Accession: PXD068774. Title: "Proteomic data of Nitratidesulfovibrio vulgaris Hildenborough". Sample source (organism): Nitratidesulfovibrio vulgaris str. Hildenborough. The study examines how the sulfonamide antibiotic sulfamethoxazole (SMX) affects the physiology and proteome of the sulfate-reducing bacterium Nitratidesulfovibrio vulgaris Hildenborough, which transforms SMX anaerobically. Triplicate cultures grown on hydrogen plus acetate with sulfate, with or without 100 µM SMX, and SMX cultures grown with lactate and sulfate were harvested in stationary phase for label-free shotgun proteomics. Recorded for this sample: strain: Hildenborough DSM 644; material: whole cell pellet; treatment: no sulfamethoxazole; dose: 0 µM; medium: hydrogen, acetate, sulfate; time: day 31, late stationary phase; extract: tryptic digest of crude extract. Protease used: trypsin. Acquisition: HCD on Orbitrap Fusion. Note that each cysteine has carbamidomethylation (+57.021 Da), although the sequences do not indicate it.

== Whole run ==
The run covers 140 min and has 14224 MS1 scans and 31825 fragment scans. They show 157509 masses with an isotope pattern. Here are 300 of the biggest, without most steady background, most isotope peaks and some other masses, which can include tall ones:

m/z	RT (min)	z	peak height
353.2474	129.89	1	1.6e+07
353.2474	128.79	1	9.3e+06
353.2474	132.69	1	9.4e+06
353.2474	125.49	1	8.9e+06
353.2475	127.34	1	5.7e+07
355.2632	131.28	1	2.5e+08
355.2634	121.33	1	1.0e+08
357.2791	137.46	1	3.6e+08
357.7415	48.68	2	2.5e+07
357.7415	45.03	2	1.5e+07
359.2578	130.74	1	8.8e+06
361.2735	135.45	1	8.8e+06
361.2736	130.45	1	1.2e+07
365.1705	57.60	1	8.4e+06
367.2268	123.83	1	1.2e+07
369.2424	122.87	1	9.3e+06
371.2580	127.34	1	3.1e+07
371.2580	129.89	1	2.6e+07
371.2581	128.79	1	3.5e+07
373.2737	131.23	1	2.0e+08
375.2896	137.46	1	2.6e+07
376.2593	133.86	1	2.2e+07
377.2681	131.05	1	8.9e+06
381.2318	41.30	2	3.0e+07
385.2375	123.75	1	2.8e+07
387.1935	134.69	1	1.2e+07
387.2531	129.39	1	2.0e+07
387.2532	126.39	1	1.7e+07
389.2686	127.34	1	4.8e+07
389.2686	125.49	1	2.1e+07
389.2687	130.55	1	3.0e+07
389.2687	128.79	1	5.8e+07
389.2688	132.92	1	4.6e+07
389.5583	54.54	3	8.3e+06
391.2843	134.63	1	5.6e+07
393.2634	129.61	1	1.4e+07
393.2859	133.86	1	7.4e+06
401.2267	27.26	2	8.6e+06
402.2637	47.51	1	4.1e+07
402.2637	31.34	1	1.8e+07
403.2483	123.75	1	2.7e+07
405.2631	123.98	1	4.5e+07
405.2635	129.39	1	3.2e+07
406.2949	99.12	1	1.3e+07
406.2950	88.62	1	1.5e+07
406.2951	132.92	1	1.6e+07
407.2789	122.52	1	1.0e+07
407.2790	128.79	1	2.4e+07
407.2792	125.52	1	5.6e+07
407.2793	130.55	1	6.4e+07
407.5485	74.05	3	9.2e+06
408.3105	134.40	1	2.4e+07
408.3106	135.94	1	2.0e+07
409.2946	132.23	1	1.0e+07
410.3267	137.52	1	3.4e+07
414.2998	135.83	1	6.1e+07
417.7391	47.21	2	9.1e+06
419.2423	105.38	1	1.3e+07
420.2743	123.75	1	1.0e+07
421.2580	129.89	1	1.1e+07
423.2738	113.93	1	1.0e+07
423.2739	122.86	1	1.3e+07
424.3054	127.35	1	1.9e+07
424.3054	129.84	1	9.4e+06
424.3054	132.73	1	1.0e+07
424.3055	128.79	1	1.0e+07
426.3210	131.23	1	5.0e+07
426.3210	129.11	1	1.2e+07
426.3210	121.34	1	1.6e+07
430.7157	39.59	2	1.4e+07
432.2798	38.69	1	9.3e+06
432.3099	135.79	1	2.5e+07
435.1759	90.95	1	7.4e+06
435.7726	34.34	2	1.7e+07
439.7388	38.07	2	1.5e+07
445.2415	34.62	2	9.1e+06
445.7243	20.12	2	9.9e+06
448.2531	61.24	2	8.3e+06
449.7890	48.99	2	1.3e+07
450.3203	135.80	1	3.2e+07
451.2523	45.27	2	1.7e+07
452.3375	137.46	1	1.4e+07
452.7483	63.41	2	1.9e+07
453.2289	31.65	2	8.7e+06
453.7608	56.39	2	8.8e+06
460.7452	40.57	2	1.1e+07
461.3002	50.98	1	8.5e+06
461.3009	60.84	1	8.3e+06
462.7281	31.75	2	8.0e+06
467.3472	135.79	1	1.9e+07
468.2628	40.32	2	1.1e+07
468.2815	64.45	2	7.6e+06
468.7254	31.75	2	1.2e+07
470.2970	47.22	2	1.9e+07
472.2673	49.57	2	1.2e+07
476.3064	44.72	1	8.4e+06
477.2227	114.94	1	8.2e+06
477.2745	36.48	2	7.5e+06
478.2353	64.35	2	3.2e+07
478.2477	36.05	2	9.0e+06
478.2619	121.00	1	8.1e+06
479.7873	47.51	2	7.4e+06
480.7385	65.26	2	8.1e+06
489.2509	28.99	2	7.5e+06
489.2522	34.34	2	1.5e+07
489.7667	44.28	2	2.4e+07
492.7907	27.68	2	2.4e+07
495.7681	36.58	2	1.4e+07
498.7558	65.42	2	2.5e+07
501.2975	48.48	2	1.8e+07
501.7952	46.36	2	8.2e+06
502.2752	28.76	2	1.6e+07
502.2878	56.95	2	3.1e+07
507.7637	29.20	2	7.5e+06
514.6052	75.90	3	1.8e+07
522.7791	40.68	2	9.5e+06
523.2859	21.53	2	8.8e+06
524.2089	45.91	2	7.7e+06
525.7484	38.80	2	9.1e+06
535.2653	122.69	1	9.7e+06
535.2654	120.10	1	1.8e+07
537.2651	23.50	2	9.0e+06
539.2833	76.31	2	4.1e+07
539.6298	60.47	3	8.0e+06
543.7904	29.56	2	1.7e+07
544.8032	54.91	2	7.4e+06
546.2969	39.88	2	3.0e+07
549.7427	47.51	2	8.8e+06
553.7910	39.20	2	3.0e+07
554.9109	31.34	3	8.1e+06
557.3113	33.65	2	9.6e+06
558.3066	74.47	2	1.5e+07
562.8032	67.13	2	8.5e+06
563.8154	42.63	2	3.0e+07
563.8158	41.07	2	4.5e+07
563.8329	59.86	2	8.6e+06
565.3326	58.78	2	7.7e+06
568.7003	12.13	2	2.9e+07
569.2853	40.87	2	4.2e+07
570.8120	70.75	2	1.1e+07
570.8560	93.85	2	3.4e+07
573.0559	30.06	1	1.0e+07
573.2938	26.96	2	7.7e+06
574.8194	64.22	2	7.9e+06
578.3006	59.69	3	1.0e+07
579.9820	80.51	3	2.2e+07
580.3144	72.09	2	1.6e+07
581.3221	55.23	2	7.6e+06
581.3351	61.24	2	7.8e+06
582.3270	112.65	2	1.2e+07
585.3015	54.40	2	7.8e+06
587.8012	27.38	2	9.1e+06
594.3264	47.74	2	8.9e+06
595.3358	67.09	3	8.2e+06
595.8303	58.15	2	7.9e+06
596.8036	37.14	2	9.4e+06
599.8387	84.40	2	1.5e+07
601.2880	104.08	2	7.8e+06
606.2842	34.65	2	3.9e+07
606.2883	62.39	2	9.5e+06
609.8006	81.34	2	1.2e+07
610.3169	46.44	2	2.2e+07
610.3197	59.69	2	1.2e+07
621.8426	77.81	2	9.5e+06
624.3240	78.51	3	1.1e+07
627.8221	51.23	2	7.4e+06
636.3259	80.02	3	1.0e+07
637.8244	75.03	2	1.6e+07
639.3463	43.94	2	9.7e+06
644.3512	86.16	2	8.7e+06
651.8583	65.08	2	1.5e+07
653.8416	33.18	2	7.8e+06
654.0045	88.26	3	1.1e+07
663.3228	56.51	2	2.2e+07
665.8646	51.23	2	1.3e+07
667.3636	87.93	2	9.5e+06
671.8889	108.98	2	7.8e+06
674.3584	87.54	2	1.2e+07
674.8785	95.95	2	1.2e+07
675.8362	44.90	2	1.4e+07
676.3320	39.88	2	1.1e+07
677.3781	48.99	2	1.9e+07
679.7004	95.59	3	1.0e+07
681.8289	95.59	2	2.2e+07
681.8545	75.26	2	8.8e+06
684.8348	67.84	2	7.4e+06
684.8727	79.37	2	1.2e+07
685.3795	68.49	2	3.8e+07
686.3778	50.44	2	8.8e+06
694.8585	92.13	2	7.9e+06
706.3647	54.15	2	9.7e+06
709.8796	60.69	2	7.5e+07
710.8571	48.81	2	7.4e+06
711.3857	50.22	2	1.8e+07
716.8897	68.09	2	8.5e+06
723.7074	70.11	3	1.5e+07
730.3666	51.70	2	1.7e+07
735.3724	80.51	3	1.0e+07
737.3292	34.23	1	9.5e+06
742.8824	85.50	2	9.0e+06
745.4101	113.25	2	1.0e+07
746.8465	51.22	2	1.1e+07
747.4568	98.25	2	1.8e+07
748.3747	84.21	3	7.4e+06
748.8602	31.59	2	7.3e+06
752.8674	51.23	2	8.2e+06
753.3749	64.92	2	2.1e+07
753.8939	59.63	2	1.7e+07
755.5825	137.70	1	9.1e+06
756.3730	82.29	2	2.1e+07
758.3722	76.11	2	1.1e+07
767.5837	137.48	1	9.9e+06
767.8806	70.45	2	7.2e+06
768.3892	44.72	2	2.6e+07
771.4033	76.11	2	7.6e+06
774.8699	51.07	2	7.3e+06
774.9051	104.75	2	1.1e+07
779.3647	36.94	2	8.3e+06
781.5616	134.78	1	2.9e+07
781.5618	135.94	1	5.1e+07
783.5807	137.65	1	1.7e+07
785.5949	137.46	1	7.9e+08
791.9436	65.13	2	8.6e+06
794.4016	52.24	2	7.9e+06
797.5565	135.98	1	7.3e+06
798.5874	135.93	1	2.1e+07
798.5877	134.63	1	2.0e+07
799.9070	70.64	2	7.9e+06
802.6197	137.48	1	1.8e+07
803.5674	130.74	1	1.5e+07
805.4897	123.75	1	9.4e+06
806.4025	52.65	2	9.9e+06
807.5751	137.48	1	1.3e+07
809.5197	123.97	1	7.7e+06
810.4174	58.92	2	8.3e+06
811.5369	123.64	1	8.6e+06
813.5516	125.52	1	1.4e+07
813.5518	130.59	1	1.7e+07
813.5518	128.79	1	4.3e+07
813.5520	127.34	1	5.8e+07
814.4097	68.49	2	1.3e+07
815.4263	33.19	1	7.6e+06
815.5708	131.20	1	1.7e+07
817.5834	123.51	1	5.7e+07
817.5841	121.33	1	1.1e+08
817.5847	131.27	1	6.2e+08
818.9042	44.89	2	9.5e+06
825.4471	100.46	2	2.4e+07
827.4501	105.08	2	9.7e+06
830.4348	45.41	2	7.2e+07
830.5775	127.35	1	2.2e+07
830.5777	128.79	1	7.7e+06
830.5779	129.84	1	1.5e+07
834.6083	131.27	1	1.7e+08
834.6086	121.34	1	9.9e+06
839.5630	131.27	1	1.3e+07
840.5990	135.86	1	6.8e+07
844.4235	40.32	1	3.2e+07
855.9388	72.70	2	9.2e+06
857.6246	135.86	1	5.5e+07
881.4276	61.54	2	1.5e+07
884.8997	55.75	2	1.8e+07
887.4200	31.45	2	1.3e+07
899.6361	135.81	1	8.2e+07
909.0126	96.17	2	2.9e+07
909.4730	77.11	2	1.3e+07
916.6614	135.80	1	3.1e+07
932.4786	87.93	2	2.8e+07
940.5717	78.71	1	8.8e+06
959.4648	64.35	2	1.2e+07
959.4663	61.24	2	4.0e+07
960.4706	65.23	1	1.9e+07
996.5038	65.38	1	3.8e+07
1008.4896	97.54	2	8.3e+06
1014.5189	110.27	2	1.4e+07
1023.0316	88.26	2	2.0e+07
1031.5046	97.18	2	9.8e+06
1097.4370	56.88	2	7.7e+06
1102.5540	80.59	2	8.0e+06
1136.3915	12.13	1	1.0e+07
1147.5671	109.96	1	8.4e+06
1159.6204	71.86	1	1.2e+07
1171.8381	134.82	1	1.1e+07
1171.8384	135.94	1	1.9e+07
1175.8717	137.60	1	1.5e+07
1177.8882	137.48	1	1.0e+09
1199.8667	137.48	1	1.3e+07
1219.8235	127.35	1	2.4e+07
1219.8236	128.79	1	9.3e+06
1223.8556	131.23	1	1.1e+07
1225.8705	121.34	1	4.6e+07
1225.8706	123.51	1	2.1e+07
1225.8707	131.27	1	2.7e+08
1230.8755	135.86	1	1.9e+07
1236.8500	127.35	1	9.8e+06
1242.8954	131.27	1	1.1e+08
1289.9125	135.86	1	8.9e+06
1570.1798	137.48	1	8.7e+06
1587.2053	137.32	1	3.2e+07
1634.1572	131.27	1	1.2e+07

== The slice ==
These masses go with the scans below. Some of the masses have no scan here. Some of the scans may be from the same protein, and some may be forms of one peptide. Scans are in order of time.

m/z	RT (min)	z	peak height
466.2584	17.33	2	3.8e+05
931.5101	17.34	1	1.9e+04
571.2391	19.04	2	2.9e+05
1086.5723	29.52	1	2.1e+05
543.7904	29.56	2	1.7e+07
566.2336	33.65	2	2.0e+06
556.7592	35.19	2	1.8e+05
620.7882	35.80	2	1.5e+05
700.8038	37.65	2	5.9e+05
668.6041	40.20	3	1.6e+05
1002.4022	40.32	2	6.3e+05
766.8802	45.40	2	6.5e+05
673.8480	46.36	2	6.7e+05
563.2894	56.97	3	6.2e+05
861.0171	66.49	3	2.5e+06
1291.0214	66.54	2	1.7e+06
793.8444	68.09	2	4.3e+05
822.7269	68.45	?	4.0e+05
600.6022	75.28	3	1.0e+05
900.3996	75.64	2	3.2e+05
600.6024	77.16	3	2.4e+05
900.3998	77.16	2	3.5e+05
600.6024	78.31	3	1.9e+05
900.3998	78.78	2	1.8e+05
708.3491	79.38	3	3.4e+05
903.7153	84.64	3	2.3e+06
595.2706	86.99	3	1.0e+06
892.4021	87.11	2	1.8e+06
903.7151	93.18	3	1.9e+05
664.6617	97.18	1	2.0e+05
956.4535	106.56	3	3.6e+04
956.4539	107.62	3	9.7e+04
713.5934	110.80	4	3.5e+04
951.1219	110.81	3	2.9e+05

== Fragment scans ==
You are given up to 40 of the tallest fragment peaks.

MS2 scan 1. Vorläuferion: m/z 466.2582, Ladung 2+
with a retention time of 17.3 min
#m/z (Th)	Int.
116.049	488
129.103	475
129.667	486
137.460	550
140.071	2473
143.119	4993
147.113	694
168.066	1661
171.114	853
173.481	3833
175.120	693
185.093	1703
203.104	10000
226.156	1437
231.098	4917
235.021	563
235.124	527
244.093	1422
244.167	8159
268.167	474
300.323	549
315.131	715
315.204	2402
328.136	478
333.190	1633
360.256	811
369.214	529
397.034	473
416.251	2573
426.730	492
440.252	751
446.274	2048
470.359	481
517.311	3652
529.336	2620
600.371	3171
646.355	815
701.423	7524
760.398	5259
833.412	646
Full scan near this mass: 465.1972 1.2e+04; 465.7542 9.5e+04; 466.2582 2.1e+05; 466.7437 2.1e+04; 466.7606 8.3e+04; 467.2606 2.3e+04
Fragment annotation: 203.104: a2, 244.167: y2, 701.423: y7, 231.098: b2, 600.371: y6, 529.336: y5, 416.251: y4, 315.204: y3, 226.156: y2-H2O, 147.113: y1, 129.103: y1-H2O
Candidate peptides:
1. TETALTAPK - 99%
From: Adenylylsulphate reductase, beta subunit (aprB, Q72DT3)

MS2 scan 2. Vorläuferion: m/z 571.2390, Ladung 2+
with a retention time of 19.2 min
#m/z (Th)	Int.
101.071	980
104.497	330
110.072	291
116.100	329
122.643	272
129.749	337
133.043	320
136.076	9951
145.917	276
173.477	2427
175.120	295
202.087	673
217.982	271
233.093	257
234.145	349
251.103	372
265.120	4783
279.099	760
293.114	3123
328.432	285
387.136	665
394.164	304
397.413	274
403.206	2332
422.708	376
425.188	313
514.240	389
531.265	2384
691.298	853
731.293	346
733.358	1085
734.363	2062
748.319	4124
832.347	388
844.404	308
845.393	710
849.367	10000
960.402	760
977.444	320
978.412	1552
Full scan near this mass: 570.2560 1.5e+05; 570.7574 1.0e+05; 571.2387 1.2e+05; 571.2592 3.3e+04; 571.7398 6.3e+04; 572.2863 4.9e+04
Fragment annotation: 849.367: y8, 136.076: imm. Y, 265.120: a2, 748.319: y7, 293.114: b2, 531.265: y5, 403.206: y4, 978.412: y9, 101.071: imm. Q, 691.298: y6, 960.402: y9-H2O, 514.240: y5-NH3, 832.347: y8-NH3, 731.293: y7-NH3, 133.043: imm. C(cam), 425.188: y8^2, 394.164: b3, 175.120: y1
Candidate peptides:
1. YETGCQGGNR - 99%
From: Adenylylsulphate reductase, beta subunit (aprB, Q72DT3)

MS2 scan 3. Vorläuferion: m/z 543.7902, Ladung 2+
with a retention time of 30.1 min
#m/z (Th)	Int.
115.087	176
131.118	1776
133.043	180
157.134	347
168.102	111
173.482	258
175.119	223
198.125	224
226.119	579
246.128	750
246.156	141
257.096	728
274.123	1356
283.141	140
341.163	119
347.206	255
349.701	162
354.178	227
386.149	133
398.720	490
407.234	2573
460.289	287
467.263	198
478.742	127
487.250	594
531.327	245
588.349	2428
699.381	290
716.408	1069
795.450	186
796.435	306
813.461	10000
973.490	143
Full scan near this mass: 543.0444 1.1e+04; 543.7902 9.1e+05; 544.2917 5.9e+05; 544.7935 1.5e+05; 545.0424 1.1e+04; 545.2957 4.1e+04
Fragment annotation: 813.461: y8, 407.234: y8^2, 588.349: y6, 274.123: b2, 716.408: y7, 246.128: a2, 487.250: y9^2, 226.119: internal PQ, 398.720: y8-NH3^2, 796.435: y8-NH3, 699.381: y7-NH3, 460.289: y4, 347.206: y3, 531.327: y5, 354.178: internal PQGA, 198.125: internal PQ-CO, 175.119: y1, 467.263: internal PQGAI, 795.450: y8-H2O, 133.043: imm. C(cam), 349.701: y7-H2O^2, 973.490: y9, 246.156: y2, 283.141: internal PQG, 386.149: internal CPQ
Candidate peptides:
1. ICPQGAITAR - 99%
From: Adenylylsulphate reductase, beta subunit (aprB, Q72DT3)

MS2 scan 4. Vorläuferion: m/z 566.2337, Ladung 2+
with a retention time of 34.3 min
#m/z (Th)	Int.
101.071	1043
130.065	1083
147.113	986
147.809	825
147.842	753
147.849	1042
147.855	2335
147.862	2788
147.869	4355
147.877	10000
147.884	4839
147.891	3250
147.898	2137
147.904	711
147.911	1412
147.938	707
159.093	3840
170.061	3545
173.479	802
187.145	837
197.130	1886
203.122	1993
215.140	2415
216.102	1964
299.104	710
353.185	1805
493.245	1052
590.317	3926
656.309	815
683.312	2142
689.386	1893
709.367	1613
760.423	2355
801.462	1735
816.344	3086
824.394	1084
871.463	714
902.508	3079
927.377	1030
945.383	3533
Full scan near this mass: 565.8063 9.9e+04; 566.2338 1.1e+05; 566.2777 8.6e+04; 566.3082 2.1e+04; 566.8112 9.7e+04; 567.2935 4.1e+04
Fragment annotation: 159.093: imm. W, 945.383: y7, 816.344: y6, 493.245: y4, 927.377: y7-H2O, 147.113: y1, 656.309: y5
Candidate peptides:
1. WECYSCVK - 99%
From: Adenylylsulphate reductase, beta subunit (aprB, Q72DT3)

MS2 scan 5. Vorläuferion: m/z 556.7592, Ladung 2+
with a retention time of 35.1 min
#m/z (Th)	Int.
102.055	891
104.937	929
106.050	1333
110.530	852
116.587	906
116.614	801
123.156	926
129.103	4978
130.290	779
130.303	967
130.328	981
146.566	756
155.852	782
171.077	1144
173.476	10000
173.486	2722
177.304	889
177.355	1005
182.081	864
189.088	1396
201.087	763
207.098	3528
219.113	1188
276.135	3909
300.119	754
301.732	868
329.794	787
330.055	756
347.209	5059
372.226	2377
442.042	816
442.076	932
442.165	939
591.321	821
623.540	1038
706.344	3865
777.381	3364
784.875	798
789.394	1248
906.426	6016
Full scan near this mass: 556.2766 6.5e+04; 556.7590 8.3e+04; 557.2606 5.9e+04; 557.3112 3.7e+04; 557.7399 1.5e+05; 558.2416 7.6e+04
Fragment annotation: 906.426: b8, 706.344: b6, 207.098: y2, 777.381: b7, 189.088: y2-H2O, 106.050: y1, 102.055: imm. E, 591.321: b5
Candidate peptides:
1. KFDVTDAETS - 99%
From: Adenylylsulphate reductase, beta subunit (aprB, Q72DT3)

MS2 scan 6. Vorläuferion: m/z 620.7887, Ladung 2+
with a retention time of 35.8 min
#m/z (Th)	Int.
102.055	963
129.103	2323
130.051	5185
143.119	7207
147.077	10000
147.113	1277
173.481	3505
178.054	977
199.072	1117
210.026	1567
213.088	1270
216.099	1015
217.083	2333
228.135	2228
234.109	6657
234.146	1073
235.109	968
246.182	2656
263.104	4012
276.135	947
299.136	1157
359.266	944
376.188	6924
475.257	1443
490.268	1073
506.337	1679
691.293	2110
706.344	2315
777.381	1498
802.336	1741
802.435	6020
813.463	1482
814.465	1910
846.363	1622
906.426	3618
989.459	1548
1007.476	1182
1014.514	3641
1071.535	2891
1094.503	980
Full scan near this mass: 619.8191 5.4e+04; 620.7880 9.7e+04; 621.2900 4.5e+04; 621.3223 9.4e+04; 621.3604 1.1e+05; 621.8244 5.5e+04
Relative to scan 5, this peptide measures about 128.06 Da heavier. Recurring here: that scan's b6, b7 and b8. Moved by the same mass: scan 5's y1 to 234.109 (y2 here).
Fragment annotation: 147.077: y1, 234.109: y2, 130.051: y1-NH3, 906.426: b8, 217.083: y2-NH3, 706.344: b6, 989.459: b9-H2O, 777.381: b7, 1007.476: b9, 490.268: b4, 216.099: y2-H2O, 1094.503: b10, 102.055: imm. E
Candidate peptides:
1. KFDVTDAETSQ - 99%
From: Adenylylsulphate reductase, beta subunit (aprB, Q72DT3)

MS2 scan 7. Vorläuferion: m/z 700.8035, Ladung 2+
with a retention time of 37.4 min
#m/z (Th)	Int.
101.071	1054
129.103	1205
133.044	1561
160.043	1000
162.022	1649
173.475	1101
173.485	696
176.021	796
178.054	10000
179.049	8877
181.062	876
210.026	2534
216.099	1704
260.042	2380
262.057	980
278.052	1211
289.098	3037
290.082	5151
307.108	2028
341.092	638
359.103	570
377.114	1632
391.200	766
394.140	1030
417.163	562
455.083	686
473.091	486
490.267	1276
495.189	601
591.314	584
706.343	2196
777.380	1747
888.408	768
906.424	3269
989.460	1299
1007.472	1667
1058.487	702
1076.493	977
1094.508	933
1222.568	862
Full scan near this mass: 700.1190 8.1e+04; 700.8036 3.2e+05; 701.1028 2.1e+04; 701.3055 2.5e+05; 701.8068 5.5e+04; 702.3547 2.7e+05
Compared with scan 6, this peptide measures about 160.03 Da heavier. Recurring here: that scan's b4, b6, b7, b8, b9 and b10. Shifted by that mass: that scan's y1 to 307.108 (y2 here), y2 to 394.140 (y3 here).
Fragment annotation: 179.049: y1, 290.082: y2-NH3, 906.424: b8, 289.098: y2-H2O, 706.343: b6, 307.108: y2, 777.380: b7, 216.099: internal SQ, 1007.472: b9, 377.114: y3-NH3, 133.044: imm. C(cam), 989.460: b9-H2O, 490.267: b4, 101.071: imm. Q, 394.140: y3, 1076.493: b10-H2O, 1094.508: b10, 1222.568: b11, 888.408: b8-H2O, 391.200: b3, 495.189: y4, 591.314: b5, 417.163: internal TDAE
Candidate peptides:
1. KFDVTDAETSQC - 99%
From: Adenylylsulphate reductase, beta subunit (aprB, Q72DT3)

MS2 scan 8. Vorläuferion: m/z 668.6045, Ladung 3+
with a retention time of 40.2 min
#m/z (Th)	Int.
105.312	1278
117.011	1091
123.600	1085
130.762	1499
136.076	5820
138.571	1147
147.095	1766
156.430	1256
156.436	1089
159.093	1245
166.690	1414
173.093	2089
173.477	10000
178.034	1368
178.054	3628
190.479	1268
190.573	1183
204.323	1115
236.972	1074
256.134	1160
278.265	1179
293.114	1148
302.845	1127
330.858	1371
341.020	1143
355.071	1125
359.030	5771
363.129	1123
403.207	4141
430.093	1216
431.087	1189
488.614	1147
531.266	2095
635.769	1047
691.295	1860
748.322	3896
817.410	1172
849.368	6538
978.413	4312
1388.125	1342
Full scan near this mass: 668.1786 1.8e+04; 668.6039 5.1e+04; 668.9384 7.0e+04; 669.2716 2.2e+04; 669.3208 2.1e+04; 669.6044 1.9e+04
Relative to scan 2, the neutral mass is about 862.33 Da heavier. The peaks in common include scan 2's y4, y5, y6, y7, y8 and y9.
Fragment annotation: 849.368: y8, 136.076: imm. Y, 978.413: y9, 403.207: y4, 748.322: y7, 531.266: y5, 173.093: a2, 691.295: y6, 159.093: imm. W
Candidate peptides:
1. AETSQCWYETGCQGGNR - 90%
From: Adenylylsulphate reductase, beta subunit (aprB, Q72DT3)

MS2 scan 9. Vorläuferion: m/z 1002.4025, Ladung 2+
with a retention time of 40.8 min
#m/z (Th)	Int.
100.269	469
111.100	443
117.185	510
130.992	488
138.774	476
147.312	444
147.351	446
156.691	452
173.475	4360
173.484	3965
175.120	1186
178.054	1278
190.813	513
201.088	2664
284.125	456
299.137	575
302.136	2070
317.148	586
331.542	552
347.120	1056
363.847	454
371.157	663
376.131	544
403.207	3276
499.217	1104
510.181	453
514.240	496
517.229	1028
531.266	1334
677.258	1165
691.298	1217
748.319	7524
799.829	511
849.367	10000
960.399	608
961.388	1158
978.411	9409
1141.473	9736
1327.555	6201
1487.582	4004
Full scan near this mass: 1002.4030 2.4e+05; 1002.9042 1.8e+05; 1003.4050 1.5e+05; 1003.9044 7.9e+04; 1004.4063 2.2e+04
Same neutral mass as scan 8, at another charge. Recurring here: scan 8's y4, y5, y6, y7, y8 and y9.
Fragment annotation: 849.367: y8, 1141.473: y10, 978.411: y9, 748.319: y7, 1327.555: y11, 1487.582: y12, 403.207: y4, 201.088: b2, 302.136: b3, 531.266: y5, 691.298: y6, 175.120: y1, 677.258: b6, 961.388: y9-NH3, 499.217: b5-H2O, 347.120: internal CW, 517.229: b5, 371.157: b4-H2O, 960.399: y9-H2O, 317.148: internal TSQ, 299.137: internal TSQ-H2O, 376.131: internal SQC, 514.240: y5-NH3, 284.125: b3-H2O, 510.181: internal CWY
Candidate peptides:
1. AETSQCWYETGCQGGNR - 99%
From: Adenylylsulphate reductase, beta subunit (aprB, Q72DT3)

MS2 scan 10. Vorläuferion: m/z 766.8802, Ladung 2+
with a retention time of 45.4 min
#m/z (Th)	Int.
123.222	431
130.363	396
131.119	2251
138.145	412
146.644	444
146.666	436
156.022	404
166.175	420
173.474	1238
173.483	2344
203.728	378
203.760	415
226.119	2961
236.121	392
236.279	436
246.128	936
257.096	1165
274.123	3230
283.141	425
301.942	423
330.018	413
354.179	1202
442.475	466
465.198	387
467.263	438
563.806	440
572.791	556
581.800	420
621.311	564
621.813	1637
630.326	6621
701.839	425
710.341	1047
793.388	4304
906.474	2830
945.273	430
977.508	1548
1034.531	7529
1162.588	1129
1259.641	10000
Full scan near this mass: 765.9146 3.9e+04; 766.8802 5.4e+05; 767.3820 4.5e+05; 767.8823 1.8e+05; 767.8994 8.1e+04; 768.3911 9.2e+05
Relative to scan 3, the neutral mass is about 446.18 Da heavier. Shared peaks include that scan's b2. Moved by the same mass: scan 3's y3 to 793.388 (y7 here), y4 to 906.474 (y8 here), y5 to 977.508 (y9 here), y6 to 1034.531 (y10 here), y7 to 1162.588 (y11 here).
Fragment annotation: 1259.641: y12, 1034.531: y10, 630.326: y12^2, 793.388: y7, 274.123: b2, 226.119: internal PQ, 906.474: y8, 621.813: y12-NH3^2, 977.508: y9, 354.179: internal PQGA, 1162.588: y11, 710.341: y13^2, 246.128: a2, 572.791: y11-H2O^2, 467.263: internal PQGAI, 283.141: internal PQG, 581.800: y11^2, 465.198: y4
Candidate peptides:
1. ICPQGAITARPYAD - 99%
From: Adenylylsulphate reductase, beta subunit (aprB, Q72DT3)

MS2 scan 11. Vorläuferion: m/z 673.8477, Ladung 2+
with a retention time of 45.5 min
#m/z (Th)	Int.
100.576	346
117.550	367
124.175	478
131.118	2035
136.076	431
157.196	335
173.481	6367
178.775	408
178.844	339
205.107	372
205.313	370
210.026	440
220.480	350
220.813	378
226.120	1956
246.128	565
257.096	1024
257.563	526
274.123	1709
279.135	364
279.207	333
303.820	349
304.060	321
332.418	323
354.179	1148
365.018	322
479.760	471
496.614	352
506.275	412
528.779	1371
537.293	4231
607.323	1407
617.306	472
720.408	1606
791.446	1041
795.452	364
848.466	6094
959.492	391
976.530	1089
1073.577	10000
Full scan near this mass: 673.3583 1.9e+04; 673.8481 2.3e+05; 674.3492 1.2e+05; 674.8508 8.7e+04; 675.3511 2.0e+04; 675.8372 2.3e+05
Against scan 10, the neutral mass is about 186.06 Da lighter. The peaks in common include that scan's b2. Shifted by that mass: that scan's y4 to 279.135 (y2 here), y7 to 607.323 (y5 here), y8 to 720.408 (y6 here), y9 to 791.446 (y7 here), y10 to 848.466 (y8 here).
Fragment annotation: 1073.577: y10, 848.466: y8, 537.293: y10^2, 226.120: internal PQ, 274.123: b2, 720.408: y6, 607.323: y5, 528.779: y10-NH3^2, 354.179: internal PQGA, 976.530: y9, 791.446: y7, 246.128: a2, 617.306: y11^2, 479.760: y9-H2O^2, 136.076: imm. Y, 506.275: y4, 959.492: y9-NH3, 279.135: y2
Candidate peptides:
1. ICPQGAITARPY - 99%
From: Adenylylsulphate reductase, beta subunit (aprB, Q72DT3)

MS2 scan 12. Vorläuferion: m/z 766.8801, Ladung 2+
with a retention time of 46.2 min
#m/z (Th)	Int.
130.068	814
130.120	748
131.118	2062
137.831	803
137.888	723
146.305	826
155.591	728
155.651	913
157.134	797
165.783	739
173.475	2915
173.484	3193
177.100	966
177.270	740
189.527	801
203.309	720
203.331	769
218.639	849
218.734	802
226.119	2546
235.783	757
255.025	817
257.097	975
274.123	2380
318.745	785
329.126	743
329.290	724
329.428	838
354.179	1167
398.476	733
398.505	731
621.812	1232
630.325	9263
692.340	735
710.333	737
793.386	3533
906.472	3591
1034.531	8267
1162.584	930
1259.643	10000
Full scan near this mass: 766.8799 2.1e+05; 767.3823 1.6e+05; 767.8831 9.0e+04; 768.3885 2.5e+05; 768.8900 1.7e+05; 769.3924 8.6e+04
Same precursor as scan 10. Shared peaks include that scan's b2, y7, y8, y10, y11, y12 and y12^2.
Fragment annotation: 1259.643: y12, 630.325: y12^2, 1034.531: y10, 906.472: y8, 793.386: y7, 226.119: internal PQ, 274.123: b2, 621.812: y12-NH3^2, 354.179: internal PQGA, 1162.584: y11, 692.340: y6
Candidate peptides:
1. ICPQGAITARPYAD - 99%
From: Adenylylsulphate reductase, beta subunit (aprB, Q72DT3)

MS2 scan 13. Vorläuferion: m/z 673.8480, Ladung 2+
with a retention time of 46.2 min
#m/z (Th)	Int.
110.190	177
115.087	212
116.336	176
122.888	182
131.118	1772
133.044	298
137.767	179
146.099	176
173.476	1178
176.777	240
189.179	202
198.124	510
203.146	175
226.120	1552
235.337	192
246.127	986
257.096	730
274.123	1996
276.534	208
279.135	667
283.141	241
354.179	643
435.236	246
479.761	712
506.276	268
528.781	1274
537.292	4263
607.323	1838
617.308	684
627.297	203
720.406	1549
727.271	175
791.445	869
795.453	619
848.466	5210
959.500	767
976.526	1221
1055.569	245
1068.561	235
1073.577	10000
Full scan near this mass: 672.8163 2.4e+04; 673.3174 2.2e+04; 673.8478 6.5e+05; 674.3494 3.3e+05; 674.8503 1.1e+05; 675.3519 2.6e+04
The same precursor as scan 11. The peaks in common include that scan's y5, y6, y7, y8, y9, y10, y10^2 and y11^2.
Fragment annotation: 1073.577: y10, 848.466: y8, 537.292: y10^2, 274.123: b2, 607.323: y5, 226.120: internal PQ, 720.406: y6, 528.781: y10-NH3^2, 976.526: y9, 246.127: a2, 791.445: y7, 959.500: y9-NH3, 479.761: y9-H2O^2, 617.308: y11^2, 279.135: y2, 354.179: internal PQGA, 198.124: internal PQ-CO, 133.044: imm. C(cam), 506.276: y4, 435.236: y3, 1055.569: y10-H2O, 283.141: internal PQG, 1068.561: b10, 627.297: b6
Candidate peptides:
1. ICPQGAITARPY - 99%
From: Adenylylsulphate reductase, beta subunit (aprB, Q72DT3)

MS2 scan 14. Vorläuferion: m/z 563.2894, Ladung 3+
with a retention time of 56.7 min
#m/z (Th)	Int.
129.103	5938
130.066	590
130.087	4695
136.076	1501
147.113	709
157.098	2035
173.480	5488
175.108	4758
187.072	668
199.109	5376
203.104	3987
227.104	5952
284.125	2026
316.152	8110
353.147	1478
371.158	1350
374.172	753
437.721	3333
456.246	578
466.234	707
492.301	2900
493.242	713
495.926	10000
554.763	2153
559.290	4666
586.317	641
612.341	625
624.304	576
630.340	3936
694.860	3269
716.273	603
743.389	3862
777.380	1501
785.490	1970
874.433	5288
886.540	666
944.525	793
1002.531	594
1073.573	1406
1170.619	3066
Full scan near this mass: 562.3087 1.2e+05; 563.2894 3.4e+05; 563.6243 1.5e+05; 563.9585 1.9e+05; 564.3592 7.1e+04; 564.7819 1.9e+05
Fragment annotation: 495.926: y14^3, 316.152: y3, 874.433: y8, 175.108: a2, 559.290: internal PFEGK, 203.104: b2, 630.340: y12^2, 743.389: y14^2, 437.721: y8^2, 694.860: y13^2, 284.125: internal PEG, 777.380: y7, 371.158: internal PEGS, 374.172: internal PFE, 612.341: internal PEGSIK, 1002.531: y9, 456.246: b9^2
Candidate peptides:
1. TTPEGSIKPFEGKPEA - 90%
From: Adenylylsulphate reductase, beta subunit (aprB, Q72DT3)

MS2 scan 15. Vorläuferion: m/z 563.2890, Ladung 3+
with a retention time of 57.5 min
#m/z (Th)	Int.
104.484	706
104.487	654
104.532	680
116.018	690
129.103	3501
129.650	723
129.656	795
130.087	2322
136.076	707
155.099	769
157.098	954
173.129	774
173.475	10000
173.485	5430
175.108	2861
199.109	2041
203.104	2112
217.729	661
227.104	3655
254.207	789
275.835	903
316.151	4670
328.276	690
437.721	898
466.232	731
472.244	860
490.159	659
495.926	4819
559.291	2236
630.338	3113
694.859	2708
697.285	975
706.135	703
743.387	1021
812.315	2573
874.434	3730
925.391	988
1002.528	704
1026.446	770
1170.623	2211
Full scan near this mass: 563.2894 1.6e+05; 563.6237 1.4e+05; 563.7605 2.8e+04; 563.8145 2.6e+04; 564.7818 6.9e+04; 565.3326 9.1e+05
The same precursor as scan 14. The peaks in common include that scan's y3, y8, y8^2, y9, y12^2, y13^2, y14^2 and y14^3.
Fragment annotation: 495.926: y14^3, 316.151: y3, 874.434: y8, 630.338: y12^2, 175.108: a2, 694.859: y13^2, 559.291: internal PFEGK, 203.104: b2, 743.387: y14^2, 437.721: y8^2, 1002.528: y9
Candidate peptides:
1. TTPEGSIKPFEGKPEA - 90%
From: Adenylylsulphate reductase, beta subunit (aprB, Q72DT3)

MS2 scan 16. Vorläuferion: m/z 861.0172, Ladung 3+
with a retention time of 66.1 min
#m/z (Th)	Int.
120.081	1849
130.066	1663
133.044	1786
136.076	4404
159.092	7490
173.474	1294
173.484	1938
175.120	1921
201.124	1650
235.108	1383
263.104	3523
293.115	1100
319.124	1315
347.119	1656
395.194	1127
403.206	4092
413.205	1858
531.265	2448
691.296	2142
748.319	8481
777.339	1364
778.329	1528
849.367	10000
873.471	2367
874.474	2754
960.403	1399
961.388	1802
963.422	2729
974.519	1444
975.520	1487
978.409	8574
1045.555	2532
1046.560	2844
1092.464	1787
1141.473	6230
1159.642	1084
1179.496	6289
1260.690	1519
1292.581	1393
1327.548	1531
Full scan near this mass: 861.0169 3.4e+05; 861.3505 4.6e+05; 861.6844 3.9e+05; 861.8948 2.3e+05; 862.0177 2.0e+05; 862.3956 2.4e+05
Against scan 8, the neutral mass is about 577.24 Da heavier. Recurring here: that scan's y4, y5, y6, y7, y8 and y9.
Fragment annotation: 849.367: y8, 978.409: y9, 748.319: y7, 159.092: imm. W, 1141.473: y10, 136.076: imm. Y, 403.206: y4, 263.104: b2, 531.265: y5, 691.296: y6, 175.120: y1, 120.081: imm. F, 961.388: y9-NH3, 133.044: imm. C(cam), 347.119: internal CW, 201.124: internal VT, 1327.548: y11, 778.329: b7, 960.403: y9-H2O, 235.108: a2, 319.124: internal CW-CO, 293.115: internal YE
Candidate peptides:
1. FDVTDAETSQCWYETGCQGGNR - 99%
From: Adenylylsulphate reductase, beta subunit (aprB, Q72DT3)
Probable second peptide in the scan: DLTTLSEWDETEQR/2 at m/z 861.90, with 777.339: y6, 963.422: y7, 1092.464: y8, 1179.496: y9, 1292.581: y10

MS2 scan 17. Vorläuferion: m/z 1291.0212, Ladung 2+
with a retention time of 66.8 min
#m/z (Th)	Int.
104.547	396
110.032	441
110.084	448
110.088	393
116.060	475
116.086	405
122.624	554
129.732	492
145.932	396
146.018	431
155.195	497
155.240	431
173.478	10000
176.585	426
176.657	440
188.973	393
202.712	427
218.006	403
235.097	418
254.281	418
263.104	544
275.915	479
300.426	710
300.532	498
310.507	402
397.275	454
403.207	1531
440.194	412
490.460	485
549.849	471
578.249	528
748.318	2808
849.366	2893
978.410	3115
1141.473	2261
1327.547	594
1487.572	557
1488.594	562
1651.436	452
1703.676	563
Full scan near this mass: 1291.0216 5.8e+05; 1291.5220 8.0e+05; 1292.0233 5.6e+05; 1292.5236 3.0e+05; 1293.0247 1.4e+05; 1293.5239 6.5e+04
Same neutral mass as scan 16, in a different charge state. The peaks in common include that scan's b2, y4, y7, y8, y9, y10 and y11.
Fragment annotation: 978.410: y9, 849.366: y8, 748.318: y7, 1141.473: y10, 403.207: y4, 1327.547: y11, 1487.572: y12, 263.104: b2, 578.249: b5
Candidate peptides:
1. FDVTDAETSQCWYETGCQGGNR - 90%
From: Adenylylsulphate reductase, beta subunit (aprB, Q72DT3)

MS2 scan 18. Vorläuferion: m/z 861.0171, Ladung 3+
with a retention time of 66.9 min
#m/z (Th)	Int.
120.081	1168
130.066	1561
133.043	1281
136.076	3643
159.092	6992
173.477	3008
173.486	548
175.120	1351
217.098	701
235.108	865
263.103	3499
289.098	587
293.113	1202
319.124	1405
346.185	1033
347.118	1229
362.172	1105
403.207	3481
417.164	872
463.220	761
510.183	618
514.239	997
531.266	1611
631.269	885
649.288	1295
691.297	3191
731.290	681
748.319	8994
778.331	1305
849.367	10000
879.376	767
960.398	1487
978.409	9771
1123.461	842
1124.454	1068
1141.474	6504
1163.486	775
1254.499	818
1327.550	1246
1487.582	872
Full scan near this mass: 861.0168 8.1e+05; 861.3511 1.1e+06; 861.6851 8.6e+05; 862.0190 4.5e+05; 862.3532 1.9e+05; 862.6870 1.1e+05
The same precursor as scan 16. The peaks in common include that scan's y4, y5, y6, y7, y8, y9, y10 and y11.
Fragment annotation: 849.367: y8, 978.409: y9, 748.319: y7, 159.092: imm. W, 1141.474: y10, 136.076: imm. Y, 263.103: b2, 403.207: y4, 691.297: y6, 531.266: y5, 960.398: y9-H2O, 319.124: internal CW-CO, 175.120: y1, 778.331: b7, 649.288: b6, 133.043: imm. C(cam), 1327.550: y11, 347.118: internal CW, 293.113: internal YE, 120.081: imm. F, 362.172: b3, 1124.454: y10-NH3, 346.185: y3, 514.239: y5-NH3, 631.269: b6-H2O, 417.164: internal TDAE, 1487.582: y12, 235.108: a2, 1123.461: y10-H2O, 1254.499: b11, 879.376: b8, 463.220: b4, 731.290: y7-NH3, 510.183: internal CWY, 289.098: internal QC
Candidate peptides:
1. FDVTDAETSQCWYETGCQGGNR - 99%
From: Adenylylsulphate reductase, beta subunit (aprB, Q72DT3)

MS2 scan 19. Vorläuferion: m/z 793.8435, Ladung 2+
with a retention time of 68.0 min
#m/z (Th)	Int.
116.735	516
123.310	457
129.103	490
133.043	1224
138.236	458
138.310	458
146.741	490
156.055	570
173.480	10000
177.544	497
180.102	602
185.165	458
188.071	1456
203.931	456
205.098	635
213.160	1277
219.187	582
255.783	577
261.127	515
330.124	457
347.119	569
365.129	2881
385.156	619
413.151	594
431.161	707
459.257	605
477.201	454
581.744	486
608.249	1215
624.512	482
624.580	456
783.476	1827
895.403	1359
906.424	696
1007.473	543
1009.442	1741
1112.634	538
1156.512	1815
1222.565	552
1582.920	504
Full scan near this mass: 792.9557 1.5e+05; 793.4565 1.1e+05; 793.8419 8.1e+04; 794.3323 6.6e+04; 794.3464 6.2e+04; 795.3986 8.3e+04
Against scan 7, the neutral mass is about 186.08 Da heavier. The peaks in common include that scan's b8, b9 and b11. Moved by the same mass: scan 7's y1 to 365.129 (y2 here).
Fragment annotation: 365.129: y2, 133.043: imm. C(cam), 906.424: b8, 205.098: y1, 347.119: y2-H2O, 1222.565: b11, 1007.473: b9
Candidate peptides:
1. KFDVTDAETSQCW - 90%
From: Adenylylsulphate reductase, beta subunit (aprB, Q72DT3)

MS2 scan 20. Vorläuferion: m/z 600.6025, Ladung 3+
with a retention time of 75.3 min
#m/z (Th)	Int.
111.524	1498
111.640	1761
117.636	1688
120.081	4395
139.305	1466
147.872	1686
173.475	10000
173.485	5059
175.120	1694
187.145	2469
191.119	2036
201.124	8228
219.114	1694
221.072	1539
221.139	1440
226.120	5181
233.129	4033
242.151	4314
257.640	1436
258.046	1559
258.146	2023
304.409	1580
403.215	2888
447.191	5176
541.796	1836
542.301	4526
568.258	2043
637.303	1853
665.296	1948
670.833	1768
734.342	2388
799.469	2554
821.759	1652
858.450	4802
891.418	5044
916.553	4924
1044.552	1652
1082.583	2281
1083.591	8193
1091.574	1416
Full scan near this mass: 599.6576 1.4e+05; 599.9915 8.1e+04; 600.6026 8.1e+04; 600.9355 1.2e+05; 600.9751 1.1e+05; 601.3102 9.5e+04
Fragment annotation: 447.191: b4, 891.418: y8, 120.081: imm. F, 233.129: a2, 403.215: y3, 568.258: y10^2, 665.296: b6, 637.303: a6, 175.120: y1
Candidate peptides:
1. PYADFAPM(ox)GGTCIPMR - 75%
From: Adenylylsulphate reductase, beta subunit (aprB, Q72DT3), if the peptide is right

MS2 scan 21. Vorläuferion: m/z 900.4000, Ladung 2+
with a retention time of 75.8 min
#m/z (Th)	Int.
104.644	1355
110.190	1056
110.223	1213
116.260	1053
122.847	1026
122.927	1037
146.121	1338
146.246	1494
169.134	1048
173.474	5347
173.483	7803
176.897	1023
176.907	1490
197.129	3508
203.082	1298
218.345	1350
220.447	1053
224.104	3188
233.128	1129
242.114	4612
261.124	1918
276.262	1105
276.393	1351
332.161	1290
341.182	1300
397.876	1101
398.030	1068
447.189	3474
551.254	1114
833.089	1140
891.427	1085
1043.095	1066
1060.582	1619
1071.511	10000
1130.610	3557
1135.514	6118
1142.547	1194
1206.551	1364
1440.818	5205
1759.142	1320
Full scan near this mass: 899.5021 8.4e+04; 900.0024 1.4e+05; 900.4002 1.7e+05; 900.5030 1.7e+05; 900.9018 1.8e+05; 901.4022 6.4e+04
Fragment annotation: 1071.511: y10-CH4SO, 1135.514: y10, 447.189: b4, 261.124: b2, 1206.551: y11, 332.161: b3, 1142.547: y11-CH4SO, 233.128: a2, 891.427: y8
Candidate peptides:
1. PYADFAPM(ox)GGTCIPMR - 85%
From: Adenylylsulphate reductase, beta subunit (aprB, Q72DT3)

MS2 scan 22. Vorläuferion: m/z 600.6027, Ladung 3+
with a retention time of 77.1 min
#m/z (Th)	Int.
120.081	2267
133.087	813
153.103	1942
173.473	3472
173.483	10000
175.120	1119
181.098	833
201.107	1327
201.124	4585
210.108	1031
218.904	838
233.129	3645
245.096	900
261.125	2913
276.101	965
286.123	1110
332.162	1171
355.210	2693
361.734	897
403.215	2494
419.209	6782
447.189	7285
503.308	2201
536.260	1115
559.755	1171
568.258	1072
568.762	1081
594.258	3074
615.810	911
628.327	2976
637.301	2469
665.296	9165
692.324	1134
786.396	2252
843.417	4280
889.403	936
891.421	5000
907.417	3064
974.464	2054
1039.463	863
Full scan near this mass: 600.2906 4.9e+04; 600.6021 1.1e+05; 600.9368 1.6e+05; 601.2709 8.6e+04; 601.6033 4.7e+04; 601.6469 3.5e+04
Same neutral mass as scan 21, at another charge. A modification may sit on another residue here, which would move the fragments between the two sites. The peaks in common include scan 21's b2, b3 and b4.
Fragment annotation: 665.296: b6, 447.189: b4, 419.209: y3, 843.417: y8-CH4SO, 233.129: a2, 594.258: b5, 907.417: y8, 628.327: y5-CH4SO, 261.125: b2, 355.210: y3-CH4SO, 637.301: a6, 120.081: imm. F, 786.396: y7-CH4SO, 974.464: y9-CH4SO, 332.162: b3, 692.324: y5, 175.120: y1, 536.260: y10-CH4SO^2, 286.123: internal PMG, 568.762: y10^2 13C, 568.258: y10^2, 210.108: y3^2, 889.403: y8-H2O, 245.096: internal PM(ox)
Candidate peptides:
1. PYADFAPMGGTCIPM(ox)R - 98%
From: Adenylylsulphate reductase, beta subunit (aprB, Q72DT3)

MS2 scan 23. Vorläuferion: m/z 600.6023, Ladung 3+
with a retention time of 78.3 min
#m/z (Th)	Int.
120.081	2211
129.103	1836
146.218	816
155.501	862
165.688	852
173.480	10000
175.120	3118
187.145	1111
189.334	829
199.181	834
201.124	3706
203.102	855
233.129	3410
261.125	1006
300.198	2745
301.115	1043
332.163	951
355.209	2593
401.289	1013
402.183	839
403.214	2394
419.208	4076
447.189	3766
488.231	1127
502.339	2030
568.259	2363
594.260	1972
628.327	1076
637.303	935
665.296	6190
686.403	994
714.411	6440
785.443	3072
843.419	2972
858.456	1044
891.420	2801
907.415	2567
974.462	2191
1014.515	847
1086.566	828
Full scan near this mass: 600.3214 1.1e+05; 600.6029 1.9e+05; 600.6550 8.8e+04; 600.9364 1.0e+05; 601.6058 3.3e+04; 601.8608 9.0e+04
The same neutral mass as scan 21, at another charge, but 3 min later. A modification may sit on another residue here, which would move the fragments between the two sites. Recurring here: that scan's b2, b3 and b4.
Fragment annotation: 665.296: b6, 419.208: y3, 447.189: b4, 233.129: a2, 175.120: y1, 843.419: y8-CH4SO, 355.209: y3-CH4SO, 907.415: y8, 568.259: y10^2, 120.081: imm. F, 974.462: y9-CH4SO, 594.260: b5, 628.327: y5-CH4SO, 261.125: b2, 332.163: b3, 637.303: a6, 402.183: y3-NH3
Candidate peptides:
1. PYADFAPMGGTCIPM(ox)R - 85%
2. PYADFAPM(ox)GGTCIPMR - 10%
From: Adenylylsulphate reductase, beta subunit (aprB, Q72DT3)

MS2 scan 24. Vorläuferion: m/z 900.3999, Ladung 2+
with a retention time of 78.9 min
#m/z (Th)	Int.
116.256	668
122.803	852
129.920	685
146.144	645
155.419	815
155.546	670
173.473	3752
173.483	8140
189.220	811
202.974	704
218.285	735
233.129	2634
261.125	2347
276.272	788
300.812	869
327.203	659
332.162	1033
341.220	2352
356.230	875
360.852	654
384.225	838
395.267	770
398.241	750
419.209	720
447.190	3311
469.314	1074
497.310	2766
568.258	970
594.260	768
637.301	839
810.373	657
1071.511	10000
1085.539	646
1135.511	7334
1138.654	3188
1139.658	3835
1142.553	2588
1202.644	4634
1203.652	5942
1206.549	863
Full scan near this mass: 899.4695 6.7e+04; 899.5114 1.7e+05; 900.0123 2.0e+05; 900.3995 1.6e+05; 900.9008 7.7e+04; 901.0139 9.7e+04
The same neutral mass as scan 23, in a different charge state. The peaks in common include that scan's b2, b3, b4, b5, y3 and y10^2.
Fragment annotation: 1071.511: y10-CH4SO, 1135.511: y10, 447.190: b4, 233.129: a2, 1142.553: y11-CH4SO, 261.125: b2, 332.162: b3, 568.258: y10^2, 1206.549: y11, 594.260: b5, 419.209: y3
Candidate peptides:
1. PYADFAPMGGTCIPM(ox)R - 80%
2. PYADFAPM(ox)GGTCIPMR - 10%
From: Adenylylsulphate reductase, beta subunit (aprB, Q72DT3)

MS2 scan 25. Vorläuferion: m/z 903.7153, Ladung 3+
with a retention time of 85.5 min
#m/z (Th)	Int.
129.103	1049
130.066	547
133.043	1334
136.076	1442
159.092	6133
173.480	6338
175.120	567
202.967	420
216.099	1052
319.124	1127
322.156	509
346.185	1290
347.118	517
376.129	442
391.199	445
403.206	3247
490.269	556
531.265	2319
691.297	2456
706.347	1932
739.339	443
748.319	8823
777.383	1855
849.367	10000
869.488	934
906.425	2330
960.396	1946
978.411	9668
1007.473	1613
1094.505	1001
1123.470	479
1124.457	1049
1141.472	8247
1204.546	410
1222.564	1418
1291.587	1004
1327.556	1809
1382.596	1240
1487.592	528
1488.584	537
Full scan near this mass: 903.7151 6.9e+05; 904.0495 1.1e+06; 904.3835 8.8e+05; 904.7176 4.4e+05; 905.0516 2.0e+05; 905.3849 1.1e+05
Relative to scan 16, this peptide measures about 128.09 Da heavier. Shared peaks include scan 16's y4, y5, y6, y7, y8, y9, y10 and y11. Moved by the same mass: that scan's b2 to 391.199 (b3 here), b7 to 906.425 (b8 here).
Fragment annotation: 849.367: y8, 978.411: y9, 748.319: y7, 1141.472: y10, 159.092: imm. W, 403.206: y4, 691.297: y6, 906.425: b8, 531.265: y5, 960.396: y9-H2O, 706.347: b6, 777.383: b7, 1327.556: y11, 1007.473: b9, 136.076: imm. Y, 1222.564: b11, 133.043: imm. C(cam), 346.185: y3, 1382.596: b12, 319.124: internal CW-CO, 216.099: internal SQ, 1124.457: y10-NH3, 1094.505: b10, 175.120: y1, 490.269: b4, 1488.584: y12 13C, 1487.592: y12, 347.118: internal CW, 1123.470: y10-H2O, 391.199: b3, 376.129: internal SQC, 1204.546: b11-H2O
Candidate peptides:
1. KFDVTDAETSQCWYETGCQGGNR - 99%
From: Adenylylsulphate reductase, beta subunit (aprB, Q72DT3)

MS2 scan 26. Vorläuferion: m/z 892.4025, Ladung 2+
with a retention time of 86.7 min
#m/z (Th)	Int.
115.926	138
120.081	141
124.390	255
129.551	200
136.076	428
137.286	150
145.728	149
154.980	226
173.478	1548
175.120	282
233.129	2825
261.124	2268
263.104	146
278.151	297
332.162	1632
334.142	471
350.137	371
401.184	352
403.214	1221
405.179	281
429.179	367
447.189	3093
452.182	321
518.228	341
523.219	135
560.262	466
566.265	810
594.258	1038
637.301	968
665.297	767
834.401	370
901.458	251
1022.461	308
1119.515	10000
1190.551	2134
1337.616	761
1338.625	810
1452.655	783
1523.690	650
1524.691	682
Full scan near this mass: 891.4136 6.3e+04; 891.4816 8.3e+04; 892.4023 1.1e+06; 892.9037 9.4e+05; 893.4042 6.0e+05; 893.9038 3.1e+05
Relative to scan 23, this peptide measures about 15.99 Da lighter. The peaks in common include that scan's b2, b3, b4, b5, b6 and y1. Moved by the same mass, divided by the ion's charge: scan 23's y3 to 403.214, y10^2 to 560.262.
Fragment annotation: 1119.515: y10, 447.189: b4, 233.129: a2, 261.124: b2, 1190.551: y11, 332.162: b3, 403.214: y3, 594.258: b5, 637.301: a6, 566.265: a5, 1338.625: y12 13C, 1452.655: y13, 665.297: b6, 1337.616: y12, 1524.691: y14 13C, 1523.690: y14, 334.142: internal ADF, 560.262: y10^2, 136.076: imm. Y, 350.137: internal YAD, 834.401: y7, 429.179: b4-H2O, 1022.461: y9, 175.120: y1, 405.179: internal ADFA, 263.104: internal DF, 120.081: imm. F
Candidate peptides:
1. PYADFAPMGGTCIPMR - 99%
From: Adenylylsulphate reductase, beta subunit (aprB, Q72DT3)

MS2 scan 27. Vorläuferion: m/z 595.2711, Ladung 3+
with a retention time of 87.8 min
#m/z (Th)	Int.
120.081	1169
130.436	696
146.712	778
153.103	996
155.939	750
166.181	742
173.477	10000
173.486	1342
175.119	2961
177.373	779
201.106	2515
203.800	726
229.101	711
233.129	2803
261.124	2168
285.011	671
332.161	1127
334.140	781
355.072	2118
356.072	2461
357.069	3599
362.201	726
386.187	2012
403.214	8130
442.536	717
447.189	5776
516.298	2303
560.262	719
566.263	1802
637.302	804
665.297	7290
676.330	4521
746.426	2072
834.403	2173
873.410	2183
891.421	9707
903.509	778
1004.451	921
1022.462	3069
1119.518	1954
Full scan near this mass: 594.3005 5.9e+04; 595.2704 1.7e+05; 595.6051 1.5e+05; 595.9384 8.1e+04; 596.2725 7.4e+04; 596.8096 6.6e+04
Same neutral mass as scan 26, at another charge. Shared peaks include that scan's b4, b6, y1, y3, y7, y9, y10 and y10^2.
Fragment annotation: 891.421: y8, 403.214: y3, 665.297: b6, 447.189: b4, 676.330: y5, 1022.462: y9, 175.119: y1, 233.129: a2, 201.106: internal PM-CO, 516.298: y4, 873.410: y8-H2O, 834.403: y7, 261.124: b2, 386.187: y3-NH3, 1119.518: y10, 120.081: imm. F, 332.161: b3, 1004.451: y9-H2O, 637.302: a6, 334.140: internal ADF, 560.262: y10^2, 229.101: internal PM
Candidate peptides:
1. PYADFAPMGGTCIPMR - 99%
From: Adenylylsulphate reductase, beta subunit (aprB, Q72DT3)

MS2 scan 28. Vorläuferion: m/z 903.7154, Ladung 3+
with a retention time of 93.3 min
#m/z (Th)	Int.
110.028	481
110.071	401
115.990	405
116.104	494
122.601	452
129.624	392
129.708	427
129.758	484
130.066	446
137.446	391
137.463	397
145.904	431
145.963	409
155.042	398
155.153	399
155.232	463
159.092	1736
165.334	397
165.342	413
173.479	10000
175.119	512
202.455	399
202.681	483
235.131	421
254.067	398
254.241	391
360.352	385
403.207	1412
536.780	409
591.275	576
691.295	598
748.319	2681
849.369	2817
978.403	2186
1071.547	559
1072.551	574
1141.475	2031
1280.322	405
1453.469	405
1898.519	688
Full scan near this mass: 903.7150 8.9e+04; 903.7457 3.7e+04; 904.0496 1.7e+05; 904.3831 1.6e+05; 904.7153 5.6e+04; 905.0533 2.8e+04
Same precursor as scan 25, but 8 min later. The peaks in common include scan 25's y1, y4, y6, y7, y8, y9 and y10.
Fragment annotation: 849.369: y8, 748.319: y7, 978.403: y9, 1141.475: y10, 159.092: imm. W, 403.207: y4, 691.295: y6, 175.119: y1
Candidate peptides:
1. KFDVTDAETSQCWYETGCQGGNR - 90%
From: Adenylylsulphate reductase, beta subunit (aprB, Q72DT3)

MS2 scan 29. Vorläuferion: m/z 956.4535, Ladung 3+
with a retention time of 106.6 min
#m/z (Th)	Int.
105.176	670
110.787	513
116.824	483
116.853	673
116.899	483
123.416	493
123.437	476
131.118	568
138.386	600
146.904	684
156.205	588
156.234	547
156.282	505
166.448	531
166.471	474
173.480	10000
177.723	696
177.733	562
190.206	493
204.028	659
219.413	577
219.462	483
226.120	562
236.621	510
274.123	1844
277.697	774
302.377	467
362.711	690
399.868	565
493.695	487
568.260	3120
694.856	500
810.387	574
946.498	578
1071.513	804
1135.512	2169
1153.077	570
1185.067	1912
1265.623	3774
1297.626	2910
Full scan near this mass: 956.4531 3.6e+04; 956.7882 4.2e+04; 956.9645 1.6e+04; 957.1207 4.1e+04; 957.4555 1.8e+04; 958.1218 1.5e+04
Fragment annotation: 1265.623: y24-CH4SO^2, 568.260: y10^2, 1297.626: y24^2, 1135.512: y10, 1185.067: y22^2, 274.123: b2, 1071.513: y10-CH4SO, 1153.077: y22-CH4SO^2
Candidate peptides:
1. ICPQGAITARPYADFAPM(ox)GGTCIPMR - 35%
2. ICPQGAITARPYADFAPMGGTCIPM(ox)R - 20%
From: Adenylylsulphate reductase, beta subunit (aprB, Q72DT3), if the peptide is right

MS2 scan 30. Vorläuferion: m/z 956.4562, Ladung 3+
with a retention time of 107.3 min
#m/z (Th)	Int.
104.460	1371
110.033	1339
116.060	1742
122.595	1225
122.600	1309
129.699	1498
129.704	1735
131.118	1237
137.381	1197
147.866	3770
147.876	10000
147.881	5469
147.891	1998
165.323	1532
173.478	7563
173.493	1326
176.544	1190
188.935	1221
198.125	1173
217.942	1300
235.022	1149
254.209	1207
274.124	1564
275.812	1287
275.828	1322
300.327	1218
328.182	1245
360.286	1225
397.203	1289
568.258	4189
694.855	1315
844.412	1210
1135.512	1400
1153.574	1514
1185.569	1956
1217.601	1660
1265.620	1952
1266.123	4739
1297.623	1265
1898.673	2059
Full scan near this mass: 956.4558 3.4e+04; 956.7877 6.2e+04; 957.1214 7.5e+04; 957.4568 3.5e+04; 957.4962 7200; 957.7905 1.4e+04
Fragment annotation: 1266.123: y24-CH4SO^2 13C, 568.258: y10^2, 1265.620: y24-CH4SO^2, 274.124: b2, 1135.512: y10, 1297.623: y24^2
Candidate peptides:
1. ICPQGAITARPYADFAPM(ox)GGTCIPMR - 40%
2. ICPQGAITARPYADFAPMGGTCIPM(ox)R - 20%
From: Adenylylsulphate reductase, beta subunit (aprB, Q72DT3), if the peptide is right

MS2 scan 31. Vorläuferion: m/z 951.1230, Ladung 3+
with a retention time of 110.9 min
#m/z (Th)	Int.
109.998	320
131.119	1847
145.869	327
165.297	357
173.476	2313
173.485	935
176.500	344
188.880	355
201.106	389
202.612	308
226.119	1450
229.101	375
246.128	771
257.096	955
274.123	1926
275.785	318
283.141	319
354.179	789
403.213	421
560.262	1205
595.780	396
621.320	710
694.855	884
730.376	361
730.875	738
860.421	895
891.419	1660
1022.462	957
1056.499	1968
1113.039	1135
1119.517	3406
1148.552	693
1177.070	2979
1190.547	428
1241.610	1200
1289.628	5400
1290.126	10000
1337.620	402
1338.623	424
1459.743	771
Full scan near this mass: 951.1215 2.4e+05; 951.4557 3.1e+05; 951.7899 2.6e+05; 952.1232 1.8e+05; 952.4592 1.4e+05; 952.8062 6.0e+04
Relative to scan 27, the neutral mass is about 1067.56 Da heavier. Recurring here: that scan's y3, y8, y9, y10 and y10^2.
Fragment annotation: 1290.126: y24^2 13C, 1289.628: y24^2, 1119.517: y10, 1177.070: y22^2, 1056.499: y19^2, 274.123: b2, 891.419: y8, 226.119: internal PQ, 560.262: y10^2, 1113.039: y20^2, 1022.462: y9, 354.179: internal PQGA, 246.128: a2, 1148.552: y21^2, 1190.547: y11, 1338.623: y12 13C, 403.213: y3, 1337.620: y12, 595.780: y11^2, 201.106: internal PM-CO, 229.101: internal PM, 283.141: internal PQG
Candidate peptides:
1. ICPQGAITARPYADFAPMGGTCIPMR - 90%
From: Adenylylsulphate reductase, beta subunit (aprB, Q72DT3)

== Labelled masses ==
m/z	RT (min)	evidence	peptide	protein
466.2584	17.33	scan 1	TETALTAPK	aprB
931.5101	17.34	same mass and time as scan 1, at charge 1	TETALTAPK	aprB
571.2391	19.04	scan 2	YETGCQGGNR	aprB
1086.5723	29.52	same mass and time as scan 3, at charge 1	ICPQGAITAR	aprB
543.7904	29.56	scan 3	ICPQGAITAR	aprB
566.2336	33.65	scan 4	WECYSCVK	aprB
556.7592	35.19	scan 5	KFDVTDAETS	aprB
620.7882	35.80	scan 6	KFDVTDAETSQ	aprB
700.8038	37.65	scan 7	KFDVTDAETSQC	aprB
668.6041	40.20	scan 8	AETSQCWYETGCQGGNR	aprB
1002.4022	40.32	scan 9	AETSQCWYETGCQGGNR	aprB
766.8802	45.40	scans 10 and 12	ICPQGAITARPYAD	aprB
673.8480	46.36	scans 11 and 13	ICPQGAITARPY	aprB
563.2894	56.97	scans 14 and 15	TTPEGSIKPFEGKPEA	aprB
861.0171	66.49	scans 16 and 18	FDVTDAETSQCWYETGCQGGNR	aprB
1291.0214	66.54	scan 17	FDVTDAETSQCWYETGCQGGNR	aprB
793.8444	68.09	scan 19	KFDVTDAETSQCW	aprB
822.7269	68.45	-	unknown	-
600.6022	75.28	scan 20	PYADFAPM(ox)GGTCIPMR (uncertain)	aprB, if the peptide is right
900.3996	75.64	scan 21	PYADFAPM(ox)GGTCIPMR	aprB
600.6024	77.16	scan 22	PYADFAPMGGTCIPM(ox)R	aprB
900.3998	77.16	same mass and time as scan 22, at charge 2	PYADFAPMGGTCIPM(ox)R	aprB
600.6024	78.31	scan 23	PYADFAPMGGTCIPM(ox)R (site uncertain)	aprB
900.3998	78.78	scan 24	PYADFAPMGGTCIPM(ox)R (site uncertain)	aprB
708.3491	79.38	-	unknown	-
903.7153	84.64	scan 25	KFDVTDAETSQCWYETGCQGGNR	aprB
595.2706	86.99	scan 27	PYADFAPMGGTCIPMR	aprB
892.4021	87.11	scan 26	PYADFAPMGGTCIPMR	aprB
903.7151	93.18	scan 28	KFDVTDAETSQCWYETGCQGGNR	aprB
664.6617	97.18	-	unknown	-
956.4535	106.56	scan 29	ICPQGAITARPYADFAPM(ox)GGTCIPMR (only a guess)	aprB, if the peptide is right
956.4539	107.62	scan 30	ICPQGAITARPYADFAPM(ox)GGTCIPMR (only a guess)	aprB, if the peptide is right
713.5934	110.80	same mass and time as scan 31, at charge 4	ICPQGAITARPYADFAPMGGTCIPMR	aprB
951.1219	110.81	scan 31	ICPQGAITARPYADFAPMGGTCIPMR	aprB

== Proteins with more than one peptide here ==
- Scans 1, 2, 3, 4, 5, 6, 7, 8, 9, 10, 11, 12, 13, 14, 15, 16, 17, 18, 19, 21, 22, 23, 24, 25, 26, 27, 28 and 31: 16 peptides of Adenylylsulphate reductase, beta subunit (aprB, Q72DT3). These scans cover residues 48-81, 106-121, 131-139 and 145-167 of its 167 residues. Scans 20, 29 and 30 may belong here too.